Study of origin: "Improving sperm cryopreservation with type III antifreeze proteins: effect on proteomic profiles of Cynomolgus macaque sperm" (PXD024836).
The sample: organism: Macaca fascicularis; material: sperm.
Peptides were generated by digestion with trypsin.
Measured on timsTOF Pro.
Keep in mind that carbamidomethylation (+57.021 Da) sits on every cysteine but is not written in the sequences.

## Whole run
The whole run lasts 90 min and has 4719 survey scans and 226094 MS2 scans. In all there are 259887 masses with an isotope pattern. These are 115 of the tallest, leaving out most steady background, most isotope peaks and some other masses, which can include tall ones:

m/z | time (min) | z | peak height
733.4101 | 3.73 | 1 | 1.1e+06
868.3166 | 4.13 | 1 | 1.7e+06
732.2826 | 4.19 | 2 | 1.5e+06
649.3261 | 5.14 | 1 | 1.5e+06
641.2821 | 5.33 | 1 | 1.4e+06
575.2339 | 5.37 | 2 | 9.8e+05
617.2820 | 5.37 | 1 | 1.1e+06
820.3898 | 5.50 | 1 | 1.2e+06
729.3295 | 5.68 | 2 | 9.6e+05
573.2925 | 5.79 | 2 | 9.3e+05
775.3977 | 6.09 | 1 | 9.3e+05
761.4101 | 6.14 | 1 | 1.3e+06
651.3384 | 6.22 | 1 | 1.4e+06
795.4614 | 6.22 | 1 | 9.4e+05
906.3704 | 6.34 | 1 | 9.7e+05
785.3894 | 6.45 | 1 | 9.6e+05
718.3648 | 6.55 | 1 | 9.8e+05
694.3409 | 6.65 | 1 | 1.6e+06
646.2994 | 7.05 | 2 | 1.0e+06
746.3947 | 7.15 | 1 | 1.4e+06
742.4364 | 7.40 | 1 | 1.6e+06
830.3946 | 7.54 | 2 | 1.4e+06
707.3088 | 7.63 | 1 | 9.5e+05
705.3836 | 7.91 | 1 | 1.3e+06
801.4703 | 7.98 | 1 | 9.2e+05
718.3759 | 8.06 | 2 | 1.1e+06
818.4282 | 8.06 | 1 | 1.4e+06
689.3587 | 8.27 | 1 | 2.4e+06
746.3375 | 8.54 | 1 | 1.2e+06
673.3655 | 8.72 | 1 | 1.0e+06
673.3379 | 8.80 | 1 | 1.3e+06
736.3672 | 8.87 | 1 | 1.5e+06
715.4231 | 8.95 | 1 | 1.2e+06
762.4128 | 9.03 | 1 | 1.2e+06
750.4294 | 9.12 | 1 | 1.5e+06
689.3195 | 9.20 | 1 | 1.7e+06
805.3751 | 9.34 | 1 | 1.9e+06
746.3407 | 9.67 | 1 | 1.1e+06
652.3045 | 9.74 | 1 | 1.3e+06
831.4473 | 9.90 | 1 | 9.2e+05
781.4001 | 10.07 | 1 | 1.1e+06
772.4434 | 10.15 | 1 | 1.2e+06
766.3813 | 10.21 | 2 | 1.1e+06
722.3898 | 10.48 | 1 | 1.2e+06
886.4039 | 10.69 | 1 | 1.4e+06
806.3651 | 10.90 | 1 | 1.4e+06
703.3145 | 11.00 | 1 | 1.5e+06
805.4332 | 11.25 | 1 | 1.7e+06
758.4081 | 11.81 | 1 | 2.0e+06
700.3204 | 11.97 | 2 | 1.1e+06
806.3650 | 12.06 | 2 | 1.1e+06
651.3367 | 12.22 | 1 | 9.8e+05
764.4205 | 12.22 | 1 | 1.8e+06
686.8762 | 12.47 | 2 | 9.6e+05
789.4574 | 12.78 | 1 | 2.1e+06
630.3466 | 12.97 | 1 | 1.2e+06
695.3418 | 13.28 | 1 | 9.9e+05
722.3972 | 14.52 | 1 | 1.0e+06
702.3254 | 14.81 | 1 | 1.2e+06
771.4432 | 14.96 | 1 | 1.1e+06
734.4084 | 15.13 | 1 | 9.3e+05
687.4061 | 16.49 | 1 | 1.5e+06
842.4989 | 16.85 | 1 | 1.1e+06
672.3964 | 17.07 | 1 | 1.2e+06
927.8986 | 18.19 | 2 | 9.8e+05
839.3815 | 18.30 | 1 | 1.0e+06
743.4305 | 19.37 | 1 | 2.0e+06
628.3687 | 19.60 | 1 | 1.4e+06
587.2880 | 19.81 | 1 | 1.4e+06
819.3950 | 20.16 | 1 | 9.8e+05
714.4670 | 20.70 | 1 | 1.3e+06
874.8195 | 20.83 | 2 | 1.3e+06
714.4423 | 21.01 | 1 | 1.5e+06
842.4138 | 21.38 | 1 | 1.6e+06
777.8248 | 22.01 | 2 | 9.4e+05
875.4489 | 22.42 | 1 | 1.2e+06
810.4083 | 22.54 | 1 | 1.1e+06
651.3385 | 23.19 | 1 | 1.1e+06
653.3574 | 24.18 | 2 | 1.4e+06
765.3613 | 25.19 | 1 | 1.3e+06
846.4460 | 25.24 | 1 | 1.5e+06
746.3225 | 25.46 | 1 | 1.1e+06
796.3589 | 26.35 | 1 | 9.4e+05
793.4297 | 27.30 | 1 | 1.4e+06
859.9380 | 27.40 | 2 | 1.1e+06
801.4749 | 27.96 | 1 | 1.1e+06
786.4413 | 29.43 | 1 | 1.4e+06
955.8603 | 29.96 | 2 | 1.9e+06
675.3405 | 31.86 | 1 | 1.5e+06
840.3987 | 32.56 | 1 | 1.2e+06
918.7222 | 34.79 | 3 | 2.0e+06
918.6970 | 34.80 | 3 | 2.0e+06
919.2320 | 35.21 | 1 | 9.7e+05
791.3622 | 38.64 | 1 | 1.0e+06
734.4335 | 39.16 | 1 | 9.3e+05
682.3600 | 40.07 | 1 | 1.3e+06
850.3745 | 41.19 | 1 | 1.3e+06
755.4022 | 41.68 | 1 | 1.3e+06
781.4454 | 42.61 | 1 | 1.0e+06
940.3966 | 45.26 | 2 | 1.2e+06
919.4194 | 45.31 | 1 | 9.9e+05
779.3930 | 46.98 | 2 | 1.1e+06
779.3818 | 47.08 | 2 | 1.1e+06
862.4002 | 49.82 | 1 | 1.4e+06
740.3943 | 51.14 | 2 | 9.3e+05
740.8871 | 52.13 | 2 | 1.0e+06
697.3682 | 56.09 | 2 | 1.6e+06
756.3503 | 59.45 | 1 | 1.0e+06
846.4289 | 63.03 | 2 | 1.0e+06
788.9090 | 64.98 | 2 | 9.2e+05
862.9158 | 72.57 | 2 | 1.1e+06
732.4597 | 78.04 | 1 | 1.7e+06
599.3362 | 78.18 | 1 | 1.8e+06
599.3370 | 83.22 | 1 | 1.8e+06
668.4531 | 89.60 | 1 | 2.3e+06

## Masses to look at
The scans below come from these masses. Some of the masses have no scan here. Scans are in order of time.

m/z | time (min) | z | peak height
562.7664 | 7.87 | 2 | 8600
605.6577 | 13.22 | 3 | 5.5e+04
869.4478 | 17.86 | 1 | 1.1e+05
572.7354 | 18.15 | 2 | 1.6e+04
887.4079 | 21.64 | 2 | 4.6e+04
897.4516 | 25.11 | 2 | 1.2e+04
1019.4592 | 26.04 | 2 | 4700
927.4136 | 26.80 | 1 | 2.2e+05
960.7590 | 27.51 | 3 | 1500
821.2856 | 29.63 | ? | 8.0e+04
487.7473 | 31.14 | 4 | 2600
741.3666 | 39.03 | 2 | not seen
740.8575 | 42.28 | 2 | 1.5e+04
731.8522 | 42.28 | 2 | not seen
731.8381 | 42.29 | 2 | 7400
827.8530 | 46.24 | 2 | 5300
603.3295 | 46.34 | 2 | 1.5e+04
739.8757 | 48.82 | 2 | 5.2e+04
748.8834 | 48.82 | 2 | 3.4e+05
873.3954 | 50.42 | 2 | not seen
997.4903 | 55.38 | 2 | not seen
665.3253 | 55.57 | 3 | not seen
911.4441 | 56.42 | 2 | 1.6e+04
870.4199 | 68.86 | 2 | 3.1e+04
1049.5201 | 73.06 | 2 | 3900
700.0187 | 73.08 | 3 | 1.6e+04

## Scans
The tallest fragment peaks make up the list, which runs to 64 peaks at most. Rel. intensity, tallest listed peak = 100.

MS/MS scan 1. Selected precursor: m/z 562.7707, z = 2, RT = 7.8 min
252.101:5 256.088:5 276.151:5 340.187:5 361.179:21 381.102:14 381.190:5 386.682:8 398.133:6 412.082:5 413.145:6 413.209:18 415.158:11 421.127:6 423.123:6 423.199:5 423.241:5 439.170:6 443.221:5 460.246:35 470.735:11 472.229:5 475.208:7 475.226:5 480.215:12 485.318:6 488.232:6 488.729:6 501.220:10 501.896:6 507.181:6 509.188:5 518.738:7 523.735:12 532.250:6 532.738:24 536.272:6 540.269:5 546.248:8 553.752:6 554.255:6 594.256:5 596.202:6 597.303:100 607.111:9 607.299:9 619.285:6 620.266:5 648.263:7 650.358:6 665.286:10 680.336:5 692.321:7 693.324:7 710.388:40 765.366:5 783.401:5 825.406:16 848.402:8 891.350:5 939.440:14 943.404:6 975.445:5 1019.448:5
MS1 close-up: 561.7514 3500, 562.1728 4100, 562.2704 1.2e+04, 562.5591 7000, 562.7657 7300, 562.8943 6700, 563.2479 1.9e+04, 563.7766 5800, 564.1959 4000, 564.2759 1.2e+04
Match: ANNDIHVADR
Probability correct: 99%
Assigned peaks: 361.179 y3+, 413.209 y7++, 443.221 y4-NH3+, 460.246 y4+, 480.215 internal NDIH, 518.738 y9-NH3++, 554.255 precursor-NH3++, 597.303 y5+, 648.263 b6-NH3+, 665.286 b6+, 710.388 y6+, 825.406 y7+

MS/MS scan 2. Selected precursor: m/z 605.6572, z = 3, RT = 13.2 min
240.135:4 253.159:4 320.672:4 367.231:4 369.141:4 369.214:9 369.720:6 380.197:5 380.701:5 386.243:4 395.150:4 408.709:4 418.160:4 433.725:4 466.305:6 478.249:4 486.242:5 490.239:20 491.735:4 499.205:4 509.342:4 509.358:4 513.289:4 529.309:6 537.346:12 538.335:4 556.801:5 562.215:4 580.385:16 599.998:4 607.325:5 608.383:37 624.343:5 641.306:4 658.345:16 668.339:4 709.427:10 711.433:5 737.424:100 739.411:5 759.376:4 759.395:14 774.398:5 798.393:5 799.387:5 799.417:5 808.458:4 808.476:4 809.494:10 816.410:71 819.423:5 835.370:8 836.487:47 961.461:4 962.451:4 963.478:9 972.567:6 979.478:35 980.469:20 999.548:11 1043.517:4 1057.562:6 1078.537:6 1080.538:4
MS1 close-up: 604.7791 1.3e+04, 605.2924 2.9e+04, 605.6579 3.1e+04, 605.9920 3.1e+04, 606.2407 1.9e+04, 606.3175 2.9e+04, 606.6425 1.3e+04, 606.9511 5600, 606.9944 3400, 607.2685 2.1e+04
Match: LRPVAAEVYGTEEKPR
Probability correct: 99%
Assigned peaks: 253.159 b2-NH3+, 320.672 y5-H2O++, 369.214 b7++, 380.197 y6++, 408.709 y7++, 466.305 b4+, 490.239 y8++, 529.309 y4+, 537.346 b5+, 580.385 a6+, 608.383 b6+, 641.306 y5-NH3+, 658.345 y5+, 709.427 a7+, 737.424 b7+, 759.395 y6+, 798.393 y7-H2O+, 799.387 y7-NH3+, 816.410 y7+, 836.487 b8+, 961.461 y8-H2O+, 962.451 y8-NH3+, 979.478 y8+, 999.548 b9+, 1078.537 y9+

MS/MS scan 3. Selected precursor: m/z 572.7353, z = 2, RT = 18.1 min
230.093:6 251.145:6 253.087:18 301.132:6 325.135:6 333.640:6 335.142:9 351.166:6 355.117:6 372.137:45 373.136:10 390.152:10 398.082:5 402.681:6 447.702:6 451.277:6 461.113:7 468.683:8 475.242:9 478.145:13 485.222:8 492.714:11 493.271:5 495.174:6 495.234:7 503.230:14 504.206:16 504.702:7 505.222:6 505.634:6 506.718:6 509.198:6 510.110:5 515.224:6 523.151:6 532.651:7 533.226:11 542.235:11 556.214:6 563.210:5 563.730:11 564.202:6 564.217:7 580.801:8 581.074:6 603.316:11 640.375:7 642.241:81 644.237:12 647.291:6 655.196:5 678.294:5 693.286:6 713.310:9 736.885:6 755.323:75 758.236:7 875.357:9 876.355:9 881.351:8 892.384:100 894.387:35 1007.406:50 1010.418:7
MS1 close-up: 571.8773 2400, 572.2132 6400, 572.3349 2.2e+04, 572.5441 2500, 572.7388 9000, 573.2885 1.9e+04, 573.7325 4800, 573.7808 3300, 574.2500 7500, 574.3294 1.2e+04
Match: HDHIFCCR
Probability correct: 99%
Assigned peaks: 251.145 internal HI, 253.087 b2+, 335.142 y2+, 372.137 b3-H2O+, 478.145 y3-NH3+, 485.222 b4-H2O+, 495.174 y3+, 503.230 b4+, 504.206 y7++, 563.730 precursor-H2O++, 564.217 precursor-NH3++, 642.241 y4+, 755.323 y5+, 875.357 y6-NH3+, 876.355 y6-NH3+ isotope, 892.384 y6+, 1007.406 y7+

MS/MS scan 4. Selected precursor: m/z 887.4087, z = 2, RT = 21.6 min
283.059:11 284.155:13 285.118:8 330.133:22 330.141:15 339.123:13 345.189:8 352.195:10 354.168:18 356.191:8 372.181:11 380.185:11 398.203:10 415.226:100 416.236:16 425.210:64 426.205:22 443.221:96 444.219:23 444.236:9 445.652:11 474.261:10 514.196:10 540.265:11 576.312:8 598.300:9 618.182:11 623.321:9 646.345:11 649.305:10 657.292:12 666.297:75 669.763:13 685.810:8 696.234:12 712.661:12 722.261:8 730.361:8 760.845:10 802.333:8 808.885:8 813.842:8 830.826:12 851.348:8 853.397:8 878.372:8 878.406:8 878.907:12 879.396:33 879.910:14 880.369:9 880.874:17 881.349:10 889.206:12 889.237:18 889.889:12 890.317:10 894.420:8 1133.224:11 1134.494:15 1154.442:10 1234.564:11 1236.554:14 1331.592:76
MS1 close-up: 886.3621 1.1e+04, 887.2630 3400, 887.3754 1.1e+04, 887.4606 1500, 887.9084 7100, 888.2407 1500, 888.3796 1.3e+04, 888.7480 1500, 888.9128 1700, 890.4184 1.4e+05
Match: ASGGGIPTDDEQATGLER
Probability correct: 75%
Assigned peaks: 330.141 b5+, 415.226 a6+, 425.210 b6-H2O+, 443.221 b6+, 474.261 y4+, 540.265 b7+, 646.345 y6+, 657.292 y12-H2O++, 666.297 y12++, 878.406 precursor-H2O++, 878.907 precursor-NH3++, 1331.592 y12+

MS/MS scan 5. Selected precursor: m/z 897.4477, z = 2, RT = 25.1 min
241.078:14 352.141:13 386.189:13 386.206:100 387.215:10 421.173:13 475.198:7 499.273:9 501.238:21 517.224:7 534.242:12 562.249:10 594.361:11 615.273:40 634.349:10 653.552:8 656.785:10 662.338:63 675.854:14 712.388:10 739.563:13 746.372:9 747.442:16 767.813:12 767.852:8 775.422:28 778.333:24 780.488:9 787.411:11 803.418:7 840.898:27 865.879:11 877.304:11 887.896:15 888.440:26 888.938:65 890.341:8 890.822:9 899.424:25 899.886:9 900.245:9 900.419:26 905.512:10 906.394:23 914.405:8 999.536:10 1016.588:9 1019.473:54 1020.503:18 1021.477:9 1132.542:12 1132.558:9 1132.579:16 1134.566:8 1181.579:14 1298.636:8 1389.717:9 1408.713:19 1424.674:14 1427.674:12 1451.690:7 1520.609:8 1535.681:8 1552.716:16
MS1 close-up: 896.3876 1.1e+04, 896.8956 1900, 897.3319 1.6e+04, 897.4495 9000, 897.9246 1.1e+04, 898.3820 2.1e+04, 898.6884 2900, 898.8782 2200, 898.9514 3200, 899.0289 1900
Match: LKQEYLLQYNDPNR
Probability correct: 99%
Assigned peaks: 386.206 y3+, 499.273 b4+, 501.238 y4+, 615.273 y5+, 634.349 a5+, 662.338 b5+, 767.852 y12-H2O++, 775.422 b6+, 778.333 y6+, 840.898 y13++, 888.440 precursor-H2O++, 888.938 precursor-NH3++, 906.394 y7+, 999.536 b8-NH3+, 1016.588 b8+, 1019.473 y8+, 1132.579 y9+, 1408.713 b11+, 1424.674 y11+, 1535.681 y12-NH3+, 1552.716 y12+

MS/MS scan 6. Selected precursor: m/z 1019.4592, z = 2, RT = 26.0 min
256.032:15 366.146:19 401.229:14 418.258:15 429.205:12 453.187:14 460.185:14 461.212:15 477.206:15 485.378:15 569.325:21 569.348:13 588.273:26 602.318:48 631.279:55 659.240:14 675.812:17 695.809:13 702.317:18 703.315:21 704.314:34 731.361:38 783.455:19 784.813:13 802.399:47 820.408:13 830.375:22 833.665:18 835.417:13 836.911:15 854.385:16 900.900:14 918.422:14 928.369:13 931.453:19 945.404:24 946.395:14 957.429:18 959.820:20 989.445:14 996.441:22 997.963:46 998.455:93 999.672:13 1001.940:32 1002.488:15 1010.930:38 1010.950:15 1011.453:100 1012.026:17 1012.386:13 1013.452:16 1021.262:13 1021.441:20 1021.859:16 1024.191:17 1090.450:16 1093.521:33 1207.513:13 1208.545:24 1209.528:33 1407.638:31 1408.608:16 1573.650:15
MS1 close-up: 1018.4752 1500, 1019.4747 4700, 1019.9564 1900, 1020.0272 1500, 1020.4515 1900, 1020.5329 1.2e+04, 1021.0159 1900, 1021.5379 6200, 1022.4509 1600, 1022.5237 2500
Match: AMQEK[+43.0058]AQDYQAEQDALR
Probability correct: 90%
Assigned peaks: 429.205 internal QEK[+43.0058], 460.185 b4+, 602.318 y5+, 631.279 b5+, 695.809 y12-NH3++, 702.317 b6+, 731.361 y6+, 802.399 y7+, 830.375 b7+, 854.385 y14++, 918.422 y15++, 928.369 b8-NH3+, 945.404 b8+, 1010.950 precursor-NH3++, 1090.450 b9-H2O+, 1093.521 y9+, 1208.545 y10+, 1407.638 y12+

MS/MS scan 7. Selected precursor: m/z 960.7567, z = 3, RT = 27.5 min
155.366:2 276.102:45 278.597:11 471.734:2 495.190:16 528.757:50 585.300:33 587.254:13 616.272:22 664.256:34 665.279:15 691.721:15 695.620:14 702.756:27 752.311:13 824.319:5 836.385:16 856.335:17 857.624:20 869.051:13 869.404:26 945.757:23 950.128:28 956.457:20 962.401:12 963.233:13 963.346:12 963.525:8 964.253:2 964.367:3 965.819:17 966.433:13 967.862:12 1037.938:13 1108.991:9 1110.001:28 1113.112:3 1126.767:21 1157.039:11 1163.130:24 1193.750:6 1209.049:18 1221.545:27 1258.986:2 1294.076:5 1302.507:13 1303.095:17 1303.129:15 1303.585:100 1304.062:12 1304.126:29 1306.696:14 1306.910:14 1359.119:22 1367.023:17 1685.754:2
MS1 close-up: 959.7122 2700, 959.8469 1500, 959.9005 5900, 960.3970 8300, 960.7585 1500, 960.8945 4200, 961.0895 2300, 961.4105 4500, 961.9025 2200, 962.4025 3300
Match: RPSLASGHSYLPSSACYHSASPQYPC
Probability correct: 70%
Assigned peaks: 276.102 y2+, 528.757 b10++, 585.300 b11++, 664.256 y5+, 836.385 b16++, 856.335 y15++, 1037.938 y18++, 1108.991 b21++, 1221.545 b23++, 1294.076 b24-H2O++, 1303.095 b24++

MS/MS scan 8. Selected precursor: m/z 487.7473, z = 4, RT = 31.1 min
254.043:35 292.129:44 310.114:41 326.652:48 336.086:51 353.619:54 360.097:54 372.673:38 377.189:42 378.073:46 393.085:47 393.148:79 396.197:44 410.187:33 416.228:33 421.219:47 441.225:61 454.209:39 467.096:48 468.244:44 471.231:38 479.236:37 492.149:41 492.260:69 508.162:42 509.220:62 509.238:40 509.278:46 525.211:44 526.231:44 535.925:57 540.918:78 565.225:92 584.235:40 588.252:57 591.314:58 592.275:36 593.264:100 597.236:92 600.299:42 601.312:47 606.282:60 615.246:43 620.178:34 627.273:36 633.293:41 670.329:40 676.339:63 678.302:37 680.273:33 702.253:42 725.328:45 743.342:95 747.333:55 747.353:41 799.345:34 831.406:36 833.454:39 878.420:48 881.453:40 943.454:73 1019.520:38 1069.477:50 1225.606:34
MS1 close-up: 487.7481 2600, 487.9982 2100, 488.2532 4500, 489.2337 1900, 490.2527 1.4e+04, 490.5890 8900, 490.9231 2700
Match: LTIHSGPEGLSIHDGTWK
Probability correct: 90%
Assigned peaks: 416.228 y3-H2O+, 591.314 b6-H2O+, 606.282 y5+, 670.329 y12++, 725.328 y6-H2O+, 743.342 y6+, 943.454 y8+

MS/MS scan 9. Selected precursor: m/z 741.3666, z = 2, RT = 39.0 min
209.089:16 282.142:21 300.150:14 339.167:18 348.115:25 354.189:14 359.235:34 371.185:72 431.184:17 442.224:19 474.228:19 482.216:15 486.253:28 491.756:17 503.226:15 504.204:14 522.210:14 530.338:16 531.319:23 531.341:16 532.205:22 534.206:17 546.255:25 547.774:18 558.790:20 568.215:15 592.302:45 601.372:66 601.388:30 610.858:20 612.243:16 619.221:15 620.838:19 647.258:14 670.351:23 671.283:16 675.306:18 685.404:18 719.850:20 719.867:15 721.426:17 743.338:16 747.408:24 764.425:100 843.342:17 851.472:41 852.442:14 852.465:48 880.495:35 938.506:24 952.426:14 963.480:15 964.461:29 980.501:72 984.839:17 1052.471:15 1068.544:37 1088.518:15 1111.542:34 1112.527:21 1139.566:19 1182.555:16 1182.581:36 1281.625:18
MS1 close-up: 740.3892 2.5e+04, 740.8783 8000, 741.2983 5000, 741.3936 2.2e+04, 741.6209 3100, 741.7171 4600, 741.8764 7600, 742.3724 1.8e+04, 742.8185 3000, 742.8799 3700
Match: EAVAMESYAK[+43.0058]ALR
Probability correct: 90%
Assigned peaks: 282.142 b3-H2O+, 300.150 b3+, 359.235 y3+, 371.185 b4+, 530.338 y4+, 547.774 y9-NH3++, 601.372 y5+, 747.408 y6-NH3+, 764.425 y6+, 851.472 y7+, 963.480 y8-NH3+, 980.501 y8+, 1111.542 y9+, 1182.581 y10+, 1281.625 y11+

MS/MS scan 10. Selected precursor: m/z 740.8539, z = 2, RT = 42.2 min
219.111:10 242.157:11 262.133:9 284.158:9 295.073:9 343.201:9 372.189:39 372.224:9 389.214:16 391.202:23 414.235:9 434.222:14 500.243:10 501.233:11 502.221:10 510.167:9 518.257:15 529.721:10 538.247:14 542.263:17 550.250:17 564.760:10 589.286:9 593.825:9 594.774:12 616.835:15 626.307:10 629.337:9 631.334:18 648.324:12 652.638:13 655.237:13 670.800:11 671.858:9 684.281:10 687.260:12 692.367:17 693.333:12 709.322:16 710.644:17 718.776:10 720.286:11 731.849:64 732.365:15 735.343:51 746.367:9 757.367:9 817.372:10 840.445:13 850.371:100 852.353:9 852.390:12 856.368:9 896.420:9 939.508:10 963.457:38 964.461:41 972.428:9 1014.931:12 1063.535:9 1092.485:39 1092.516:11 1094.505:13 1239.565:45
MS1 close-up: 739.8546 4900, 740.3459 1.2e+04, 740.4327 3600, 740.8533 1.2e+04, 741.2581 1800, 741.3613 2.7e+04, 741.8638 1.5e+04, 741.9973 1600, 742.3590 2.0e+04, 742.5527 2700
Match: QLFEIDSVDTEGK
Probability correct: 99%
Assigned peaks: 372.189 b3-NH3+, 389.214 b3+, 434.222 y4+, 500.243 b4-H2O+, 501.233 b4-NH3+, 518.257 b4+, 538.247 y10-NH3++, 631.334 b5+, 648.324 y6+, 731.849 precursor-H2O++, 735.343 y7+, 746.367 b6+, 850.371 y8+, 963.457 y9+, 964.461 y9+ isotope, 1092.485 y10+, 1239.565 y11+

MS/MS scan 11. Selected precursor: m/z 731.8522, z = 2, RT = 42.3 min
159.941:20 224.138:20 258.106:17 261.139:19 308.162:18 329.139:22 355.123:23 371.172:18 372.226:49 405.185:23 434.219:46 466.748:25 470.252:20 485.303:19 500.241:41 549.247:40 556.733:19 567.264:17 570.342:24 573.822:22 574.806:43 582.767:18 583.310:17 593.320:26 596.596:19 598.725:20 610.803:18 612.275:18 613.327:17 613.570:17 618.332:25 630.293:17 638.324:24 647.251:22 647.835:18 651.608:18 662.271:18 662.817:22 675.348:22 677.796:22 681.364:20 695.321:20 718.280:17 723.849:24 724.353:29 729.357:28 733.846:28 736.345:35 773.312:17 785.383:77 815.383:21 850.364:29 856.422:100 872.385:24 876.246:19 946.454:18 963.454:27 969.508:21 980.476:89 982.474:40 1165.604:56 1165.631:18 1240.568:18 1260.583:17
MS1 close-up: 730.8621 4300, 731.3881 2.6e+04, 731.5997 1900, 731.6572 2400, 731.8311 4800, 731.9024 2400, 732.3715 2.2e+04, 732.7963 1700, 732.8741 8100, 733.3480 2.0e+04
Match: no peptide assigned

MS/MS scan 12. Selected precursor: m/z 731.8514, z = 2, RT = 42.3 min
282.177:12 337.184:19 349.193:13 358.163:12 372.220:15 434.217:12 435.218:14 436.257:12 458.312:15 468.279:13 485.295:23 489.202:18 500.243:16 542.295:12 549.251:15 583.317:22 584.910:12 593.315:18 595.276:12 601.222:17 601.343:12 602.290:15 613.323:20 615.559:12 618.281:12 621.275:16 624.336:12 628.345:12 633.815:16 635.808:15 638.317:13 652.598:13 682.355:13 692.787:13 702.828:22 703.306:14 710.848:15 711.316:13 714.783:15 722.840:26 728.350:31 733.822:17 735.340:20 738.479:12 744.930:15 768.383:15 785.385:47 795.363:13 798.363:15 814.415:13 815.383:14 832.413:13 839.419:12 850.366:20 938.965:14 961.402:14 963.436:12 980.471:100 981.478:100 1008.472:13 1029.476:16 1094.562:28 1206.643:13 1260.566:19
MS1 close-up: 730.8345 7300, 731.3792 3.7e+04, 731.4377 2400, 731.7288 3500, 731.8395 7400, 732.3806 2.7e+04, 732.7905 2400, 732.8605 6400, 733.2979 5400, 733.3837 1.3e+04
Relative to scan 10, the neutral mass is about 18.00 Da lighter. Recurring here: that scan's y4+, y7+, y8+ and y9+. Shifted by that mass: scan 10's b4+ to 500.243, b5+ to 613.323, b6+ to 728.350.
Match: QLFE[-18.0106]IDSVDTEGK
Probability correct: 85%
Assigned peaks: 434.217 y4+, 500.243 b4+, 549.251 y5+, 613.323 b5+, 711.316 b6-NH3+, 722.840 precursor-H2O++, 728.350 b6+, 735.340 y7+, 798.363 b7-NH3+, 815.383 b7+, 850.366 y8+, 963.436 y9+, 1029.476 b9+

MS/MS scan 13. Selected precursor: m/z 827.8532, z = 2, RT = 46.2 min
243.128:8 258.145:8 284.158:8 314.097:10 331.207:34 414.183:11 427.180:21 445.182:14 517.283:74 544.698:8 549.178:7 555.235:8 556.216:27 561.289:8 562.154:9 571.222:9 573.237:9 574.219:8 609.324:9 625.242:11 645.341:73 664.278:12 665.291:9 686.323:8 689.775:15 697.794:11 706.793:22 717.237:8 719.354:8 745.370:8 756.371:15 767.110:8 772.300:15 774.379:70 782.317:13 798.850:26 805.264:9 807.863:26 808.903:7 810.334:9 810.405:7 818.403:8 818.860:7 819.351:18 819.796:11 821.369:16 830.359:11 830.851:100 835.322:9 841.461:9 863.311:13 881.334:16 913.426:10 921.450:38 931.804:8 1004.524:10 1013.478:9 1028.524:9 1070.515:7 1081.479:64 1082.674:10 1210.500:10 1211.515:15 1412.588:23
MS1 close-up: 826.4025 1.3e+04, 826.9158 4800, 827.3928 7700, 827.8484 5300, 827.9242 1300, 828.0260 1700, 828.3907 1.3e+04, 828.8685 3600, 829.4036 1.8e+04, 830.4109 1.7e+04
Match: ELSDECFEQWGVR
Probability correct: 99%
Assigned peaks: 243.128 b2+, 331.207 y3+, 427.180 b4-H2O+, 517.283 y4+, 556.216 b5-H2O+, 645.341 y5+, 697.794 y11-H2O++, 706.793 y11++, 756.371 y6-H2O+, 774.379 y6+, 818.860 precursor-H2O++, 819.351 precursor-NH3++, 863.311 b7-H2O+, 881.334 b7+, 921.450 y7+, 1081.479 y8+, 1412.588 y11+

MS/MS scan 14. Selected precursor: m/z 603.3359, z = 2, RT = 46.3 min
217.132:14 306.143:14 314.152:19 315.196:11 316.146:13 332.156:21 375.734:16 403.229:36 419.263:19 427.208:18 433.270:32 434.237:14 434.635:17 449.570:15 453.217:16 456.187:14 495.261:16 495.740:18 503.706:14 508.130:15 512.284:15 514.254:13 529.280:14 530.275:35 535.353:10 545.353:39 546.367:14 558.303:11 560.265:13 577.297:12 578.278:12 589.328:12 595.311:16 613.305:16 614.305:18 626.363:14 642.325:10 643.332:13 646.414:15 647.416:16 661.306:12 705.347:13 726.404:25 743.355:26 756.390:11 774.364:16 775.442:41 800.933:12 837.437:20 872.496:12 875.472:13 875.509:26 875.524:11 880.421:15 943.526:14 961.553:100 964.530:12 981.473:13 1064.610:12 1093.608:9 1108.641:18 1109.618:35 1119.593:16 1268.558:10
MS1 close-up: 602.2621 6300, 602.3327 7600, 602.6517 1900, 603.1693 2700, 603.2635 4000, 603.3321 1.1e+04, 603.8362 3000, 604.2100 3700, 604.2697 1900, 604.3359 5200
Match: PFSVETLTLAK
Probability correct: 98%
Assigned peaks: 217.132 a2+, 314.152 b3-H2O+, 315.196 y6-NH3++, 316.146 internal SVE, 332.156 b3+, 545.353 y5+, 560.265 b5+, 646.414 y6+, 661.306 b6+, 756.390 b7-H2O+, 775.442 y7+, 943.526 y9-H2O+, 961.553 y9+, 1108.641 y10+

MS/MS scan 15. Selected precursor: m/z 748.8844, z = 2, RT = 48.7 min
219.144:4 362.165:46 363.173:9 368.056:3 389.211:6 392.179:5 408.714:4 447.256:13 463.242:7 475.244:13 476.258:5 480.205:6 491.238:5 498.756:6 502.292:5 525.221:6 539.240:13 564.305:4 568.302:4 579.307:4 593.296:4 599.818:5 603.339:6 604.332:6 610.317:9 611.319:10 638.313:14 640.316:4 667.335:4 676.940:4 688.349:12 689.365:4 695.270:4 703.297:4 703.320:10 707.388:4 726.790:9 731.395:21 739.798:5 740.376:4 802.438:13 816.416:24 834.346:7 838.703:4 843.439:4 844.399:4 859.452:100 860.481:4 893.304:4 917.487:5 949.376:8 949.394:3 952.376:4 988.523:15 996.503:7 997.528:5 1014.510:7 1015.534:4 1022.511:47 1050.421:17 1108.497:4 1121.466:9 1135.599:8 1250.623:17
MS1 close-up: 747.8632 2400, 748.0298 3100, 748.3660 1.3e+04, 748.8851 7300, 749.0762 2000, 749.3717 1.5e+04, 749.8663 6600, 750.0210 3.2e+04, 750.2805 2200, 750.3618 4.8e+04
Match: FVDLYGAQTIVDR
Probability correct: 99%
Assigned peaks: 219.144 a2+, 362.165 b3+, 389.211 y3+, 392.179 internal DLY, 502.292 y4+, 568.302 y10++, 603.339 y5+, 610.317 a5+, 638.313 b5+, 731.395 y6+, 802.438 y7+, 859.452 y8+, 1022.511 y9+, 1135.599 y10+, 1250.623 y11+

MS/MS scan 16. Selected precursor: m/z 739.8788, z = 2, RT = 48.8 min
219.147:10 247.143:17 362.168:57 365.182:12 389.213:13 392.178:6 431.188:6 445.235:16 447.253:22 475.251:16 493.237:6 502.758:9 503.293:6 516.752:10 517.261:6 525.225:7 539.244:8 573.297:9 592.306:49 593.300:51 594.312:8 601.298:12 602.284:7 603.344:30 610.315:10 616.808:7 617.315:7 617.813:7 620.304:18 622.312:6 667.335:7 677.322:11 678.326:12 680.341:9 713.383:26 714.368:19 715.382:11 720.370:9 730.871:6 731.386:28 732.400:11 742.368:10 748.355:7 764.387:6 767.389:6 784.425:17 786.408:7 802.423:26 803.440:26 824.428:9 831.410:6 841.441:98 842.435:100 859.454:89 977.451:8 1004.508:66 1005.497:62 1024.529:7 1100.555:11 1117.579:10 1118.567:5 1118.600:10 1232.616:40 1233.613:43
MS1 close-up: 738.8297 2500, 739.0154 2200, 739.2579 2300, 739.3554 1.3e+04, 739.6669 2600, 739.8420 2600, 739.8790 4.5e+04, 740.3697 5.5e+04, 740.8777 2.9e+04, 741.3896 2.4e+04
Match: not identified

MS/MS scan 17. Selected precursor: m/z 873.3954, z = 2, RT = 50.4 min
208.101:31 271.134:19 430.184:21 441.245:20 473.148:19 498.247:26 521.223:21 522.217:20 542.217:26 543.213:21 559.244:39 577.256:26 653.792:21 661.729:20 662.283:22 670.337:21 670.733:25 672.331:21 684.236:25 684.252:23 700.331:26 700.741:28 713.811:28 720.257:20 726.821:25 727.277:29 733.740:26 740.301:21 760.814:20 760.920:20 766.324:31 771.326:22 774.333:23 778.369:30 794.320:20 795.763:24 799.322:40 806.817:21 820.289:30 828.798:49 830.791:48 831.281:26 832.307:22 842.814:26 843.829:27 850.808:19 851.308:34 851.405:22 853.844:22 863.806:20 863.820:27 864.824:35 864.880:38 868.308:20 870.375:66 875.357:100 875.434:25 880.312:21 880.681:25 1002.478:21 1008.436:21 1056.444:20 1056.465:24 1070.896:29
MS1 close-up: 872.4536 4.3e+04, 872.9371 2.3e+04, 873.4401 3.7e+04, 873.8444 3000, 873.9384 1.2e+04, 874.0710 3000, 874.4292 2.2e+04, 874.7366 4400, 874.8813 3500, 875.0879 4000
Match: EFEK[+43.0058]LWASYDTEGK
Probability correct: 30%
Assigned peaks: 559.244 b4-H2O+, 577.256 b4+, 672.331 b5-H2O+, 726.821 y12-NH3++, 864.880 precursor-NH3++, 870.375 y8+, 1056.465 y9+

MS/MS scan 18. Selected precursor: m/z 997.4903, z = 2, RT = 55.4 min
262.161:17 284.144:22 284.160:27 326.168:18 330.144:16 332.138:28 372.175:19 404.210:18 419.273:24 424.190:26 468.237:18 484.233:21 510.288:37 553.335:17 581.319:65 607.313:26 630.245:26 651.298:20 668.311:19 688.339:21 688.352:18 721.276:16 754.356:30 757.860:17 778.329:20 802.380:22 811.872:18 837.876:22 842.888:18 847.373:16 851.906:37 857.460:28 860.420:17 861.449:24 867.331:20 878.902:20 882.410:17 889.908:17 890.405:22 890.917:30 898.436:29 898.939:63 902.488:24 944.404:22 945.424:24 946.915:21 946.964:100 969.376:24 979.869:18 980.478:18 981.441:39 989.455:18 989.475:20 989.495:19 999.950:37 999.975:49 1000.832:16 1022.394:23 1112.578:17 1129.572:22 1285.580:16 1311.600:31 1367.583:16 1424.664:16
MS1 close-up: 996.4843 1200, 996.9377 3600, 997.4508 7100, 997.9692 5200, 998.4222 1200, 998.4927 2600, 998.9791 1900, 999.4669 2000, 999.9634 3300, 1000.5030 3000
Match: TPPTLAQFQQQIDSYEK
Probability correct: 90%
Assigned peaks: 510.288 b5+, 581.319 b6+, 754.356 y6+, 882.410 y7+, 898.436 y15++, 946.964 y16++, 1112.578 b10+, 1285.580 y10+

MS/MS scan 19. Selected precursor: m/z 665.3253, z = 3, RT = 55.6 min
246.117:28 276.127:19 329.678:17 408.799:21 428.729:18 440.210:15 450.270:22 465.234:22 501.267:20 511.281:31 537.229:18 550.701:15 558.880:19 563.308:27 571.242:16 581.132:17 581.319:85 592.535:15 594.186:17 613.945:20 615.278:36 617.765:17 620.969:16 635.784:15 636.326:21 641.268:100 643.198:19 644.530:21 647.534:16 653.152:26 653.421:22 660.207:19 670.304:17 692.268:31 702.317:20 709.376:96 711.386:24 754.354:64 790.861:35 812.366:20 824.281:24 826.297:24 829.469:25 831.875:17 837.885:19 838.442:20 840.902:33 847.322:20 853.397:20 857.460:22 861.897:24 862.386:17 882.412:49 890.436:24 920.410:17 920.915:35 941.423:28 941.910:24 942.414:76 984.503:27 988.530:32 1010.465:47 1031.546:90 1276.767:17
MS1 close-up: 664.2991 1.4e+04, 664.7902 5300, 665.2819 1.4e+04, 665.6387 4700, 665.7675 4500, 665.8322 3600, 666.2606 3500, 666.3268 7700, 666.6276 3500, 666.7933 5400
The same neutral mass as scan 18, in a different charge state and at about the same time. Shared peaks include that scan's b6+, y6+ and y7+.
Match: TPPTLAQFQQQIDSYEK
Probability correct: 90%
Assigned peaks: 511.281 internal PTLAQ, 563.308 b6-H2O+, 581.319 b6+, 641.268 y5+, 709.376 b7+, 754.354 y6+, 790.861 y13-NH3++, 838.442 b8-H2O+, 840.902 y14-H2O++, 882.412 y7+, 984.503 b9+, 1010.465 y8+

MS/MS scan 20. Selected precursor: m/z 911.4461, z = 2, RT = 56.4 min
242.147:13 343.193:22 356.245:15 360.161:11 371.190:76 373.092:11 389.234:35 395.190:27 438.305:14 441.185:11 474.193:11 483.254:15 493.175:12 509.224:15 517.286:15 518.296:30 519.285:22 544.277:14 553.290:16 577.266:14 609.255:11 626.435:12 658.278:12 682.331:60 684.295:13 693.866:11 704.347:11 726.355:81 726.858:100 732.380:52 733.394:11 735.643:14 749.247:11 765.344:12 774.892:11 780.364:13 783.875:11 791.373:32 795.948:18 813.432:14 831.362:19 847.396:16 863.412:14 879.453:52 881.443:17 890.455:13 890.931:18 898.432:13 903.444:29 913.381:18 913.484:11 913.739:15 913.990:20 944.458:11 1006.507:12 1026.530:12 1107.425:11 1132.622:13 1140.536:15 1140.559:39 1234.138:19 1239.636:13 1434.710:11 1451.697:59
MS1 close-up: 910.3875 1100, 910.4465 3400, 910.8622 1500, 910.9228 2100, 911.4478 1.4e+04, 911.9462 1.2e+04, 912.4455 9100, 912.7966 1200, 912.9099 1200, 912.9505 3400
Match: LQEPDVNFFSQQLEK
Probability correct: 99%
Assigned peaks: 242.147 b2+, 343.193 a3+, 371.190 b3+, 389.234 y3+, 517.286 y4+, 682.331 b6+, 726.355 y12++, 726.858 y12++ isotope, 732.380 y6+, 879.453 y7+, 1026.530 y8+, 1140.559 y9+, 1239.636 y10+, 1434.710 y12-NH3+, 1451.697 y12+

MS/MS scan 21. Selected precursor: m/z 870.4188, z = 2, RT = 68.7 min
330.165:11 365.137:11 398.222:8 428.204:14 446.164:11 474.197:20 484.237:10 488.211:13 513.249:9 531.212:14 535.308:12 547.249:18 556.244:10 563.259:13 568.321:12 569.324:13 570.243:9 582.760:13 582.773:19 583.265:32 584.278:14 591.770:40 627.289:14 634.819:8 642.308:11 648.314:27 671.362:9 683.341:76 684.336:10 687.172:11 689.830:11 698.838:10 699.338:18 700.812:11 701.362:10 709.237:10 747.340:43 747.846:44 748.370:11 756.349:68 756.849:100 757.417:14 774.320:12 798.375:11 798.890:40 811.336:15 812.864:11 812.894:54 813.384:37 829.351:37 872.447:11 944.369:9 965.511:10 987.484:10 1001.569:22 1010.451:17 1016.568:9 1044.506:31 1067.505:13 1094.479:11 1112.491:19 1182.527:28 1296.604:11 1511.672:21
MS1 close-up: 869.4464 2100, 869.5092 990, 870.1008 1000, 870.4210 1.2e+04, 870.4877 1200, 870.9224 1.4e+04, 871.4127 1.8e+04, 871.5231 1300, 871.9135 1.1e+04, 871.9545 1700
Match: LHFGIDPDDTAITDLP
Probability correct: 99%
Assigned peaks: 330.165 internal ITD, 547.249 b10-H2O++, 568.321 b5+, 582.773 b11-H2O++, 591.770 b11++, 648.314 b12++, 683.341 b6+, 689.830 b13-H2O++, 698.838 b13++, 747.340 b14-H2O++, 747.846 b14-H2O++ isotope, 756.349 b14++, 756.849 b14++ isotope, 812.894 b15++, 1010.451 b9+, 1182.527 b11+

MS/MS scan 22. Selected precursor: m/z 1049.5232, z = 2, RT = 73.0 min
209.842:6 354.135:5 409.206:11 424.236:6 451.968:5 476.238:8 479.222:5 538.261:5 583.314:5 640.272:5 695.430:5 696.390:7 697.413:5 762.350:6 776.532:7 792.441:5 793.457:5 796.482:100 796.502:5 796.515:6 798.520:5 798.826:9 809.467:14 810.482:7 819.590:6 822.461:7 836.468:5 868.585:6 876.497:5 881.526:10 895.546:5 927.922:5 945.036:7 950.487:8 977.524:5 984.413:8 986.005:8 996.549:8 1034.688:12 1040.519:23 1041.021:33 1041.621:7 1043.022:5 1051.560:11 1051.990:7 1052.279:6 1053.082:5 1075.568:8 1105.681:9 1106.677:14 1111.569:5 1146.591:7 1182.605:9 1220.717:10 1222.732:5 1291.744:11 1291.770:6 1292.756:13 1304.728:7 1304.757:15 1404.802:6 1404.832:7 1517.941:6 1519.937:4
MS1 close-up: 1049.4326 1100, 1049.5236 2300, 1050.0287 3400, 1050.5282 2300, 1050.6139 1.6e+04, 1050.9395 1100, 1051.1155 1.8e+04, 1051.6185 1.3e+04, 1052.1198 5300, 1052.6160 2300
Match: EALHSDWLPFELLASGGQK
Probability correct: 60%
Assigned peaks: 476.238 y5+, 538.261 b5+, 1040.519 precursor-H2O++, 1041.021 precursor-NH3++

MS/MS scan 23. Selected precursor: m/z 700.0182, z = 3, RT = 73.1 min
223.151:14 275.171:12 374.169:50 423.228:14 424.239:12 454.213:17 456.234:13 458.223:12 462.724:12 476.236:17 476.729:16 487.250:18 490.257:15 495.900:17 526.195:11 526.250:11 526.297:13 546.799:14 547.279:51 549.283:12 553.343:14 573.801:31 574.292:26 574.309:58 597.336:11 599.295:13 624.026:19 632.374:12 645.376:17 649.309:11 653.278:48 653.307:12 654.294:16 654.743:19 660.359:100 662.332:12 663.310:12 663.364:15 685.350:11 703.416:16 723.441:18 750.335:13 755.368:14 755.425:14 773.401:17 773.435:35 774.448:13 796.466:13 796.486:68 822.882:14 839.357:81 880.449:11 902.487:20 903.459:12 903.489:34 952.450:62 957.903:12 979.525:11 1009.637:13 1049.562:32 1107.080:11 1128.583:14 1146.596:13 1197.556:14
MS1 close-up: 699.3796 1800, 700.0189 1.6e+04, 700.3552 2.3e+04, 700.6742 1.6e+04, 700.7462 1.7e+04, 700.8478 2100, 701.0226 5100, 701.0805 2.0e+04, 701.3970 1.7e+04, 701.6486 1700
Match: EALHSDWLPFELLASGGQK
Probability correct: 99%
Assigned peaks: 275.171 y2+, 374.169 internal PFE, 476.236 y5+, 476.729 b8++, 487.250 internal LPFE, 547.279 y6+, 573.801 y11++, 653.278 b6+, 654.294 b11-H2O++, 660.359 y7+, 663.310 b11++, 755.425 y8-H2O+, 773.435 y8+, 839.357 b7+, 902.487 y9+, 903.459 b17-H2O++, 952.450 b8+, 1049.562 y10+, 1128.583 y11-H2O+, 1146.596 y11+

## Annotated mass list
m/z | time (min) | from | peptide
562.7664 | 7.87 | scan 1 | ANNDIHVADR
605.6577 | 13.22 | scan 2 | LRPVAAEVYGTEEKPR
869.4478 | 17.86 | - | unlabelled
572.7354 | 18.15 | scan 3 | HDHIFCCR
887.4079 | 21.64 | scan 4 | ASGGGIPTDDEQATGLER (uncertain)
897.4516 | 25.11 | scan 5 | LKQEYLLQYNDPNR
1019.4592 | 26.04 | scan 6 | AMQEK[+43.0058]AQDYQAEQDALR
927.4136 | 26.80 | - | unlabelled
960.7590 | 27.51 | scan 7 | RPSLASGHSYLPSSACYHSASPQYPC (uncertain)
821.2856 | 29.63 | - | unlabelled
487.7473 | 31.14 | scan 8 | LTIHSGPEGLSIHDGTWK
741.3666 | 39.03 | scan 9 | EAVAMESYAK[+43.0058]ALR
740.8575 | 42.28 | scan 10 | QLFEIDSVDTEGK
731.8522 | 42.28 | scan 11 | unlabelled
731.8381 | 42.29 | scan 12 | QLFE[-18.0106]IDSVDTEGK
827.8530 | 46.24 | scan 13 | ELSDECFEQWGVR
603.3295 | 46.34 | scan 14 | PFSVETLTLAK
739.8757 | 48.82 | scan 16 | unlabelled
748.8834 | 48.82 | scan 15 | FVDLYGAQTIVDR
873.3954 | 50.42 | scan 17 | EFEK[+43.0058]LWASYDTEGK (only a guess)
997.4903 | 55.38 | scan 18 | TPPTLAQFQQQIDSYEK
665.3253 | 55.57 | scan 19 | TPPTLAQFQQQIDSYEK
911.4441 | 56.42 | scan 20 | LQEPDVNFFSQQLEK
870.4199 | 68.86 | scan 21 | LHFGIDPDDTAITDLP
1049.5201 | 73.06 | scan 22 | EALHSDWLPFELLASGGQK (uncertain)
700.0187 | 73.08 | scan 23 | EALHSDWLPFELLASGGQK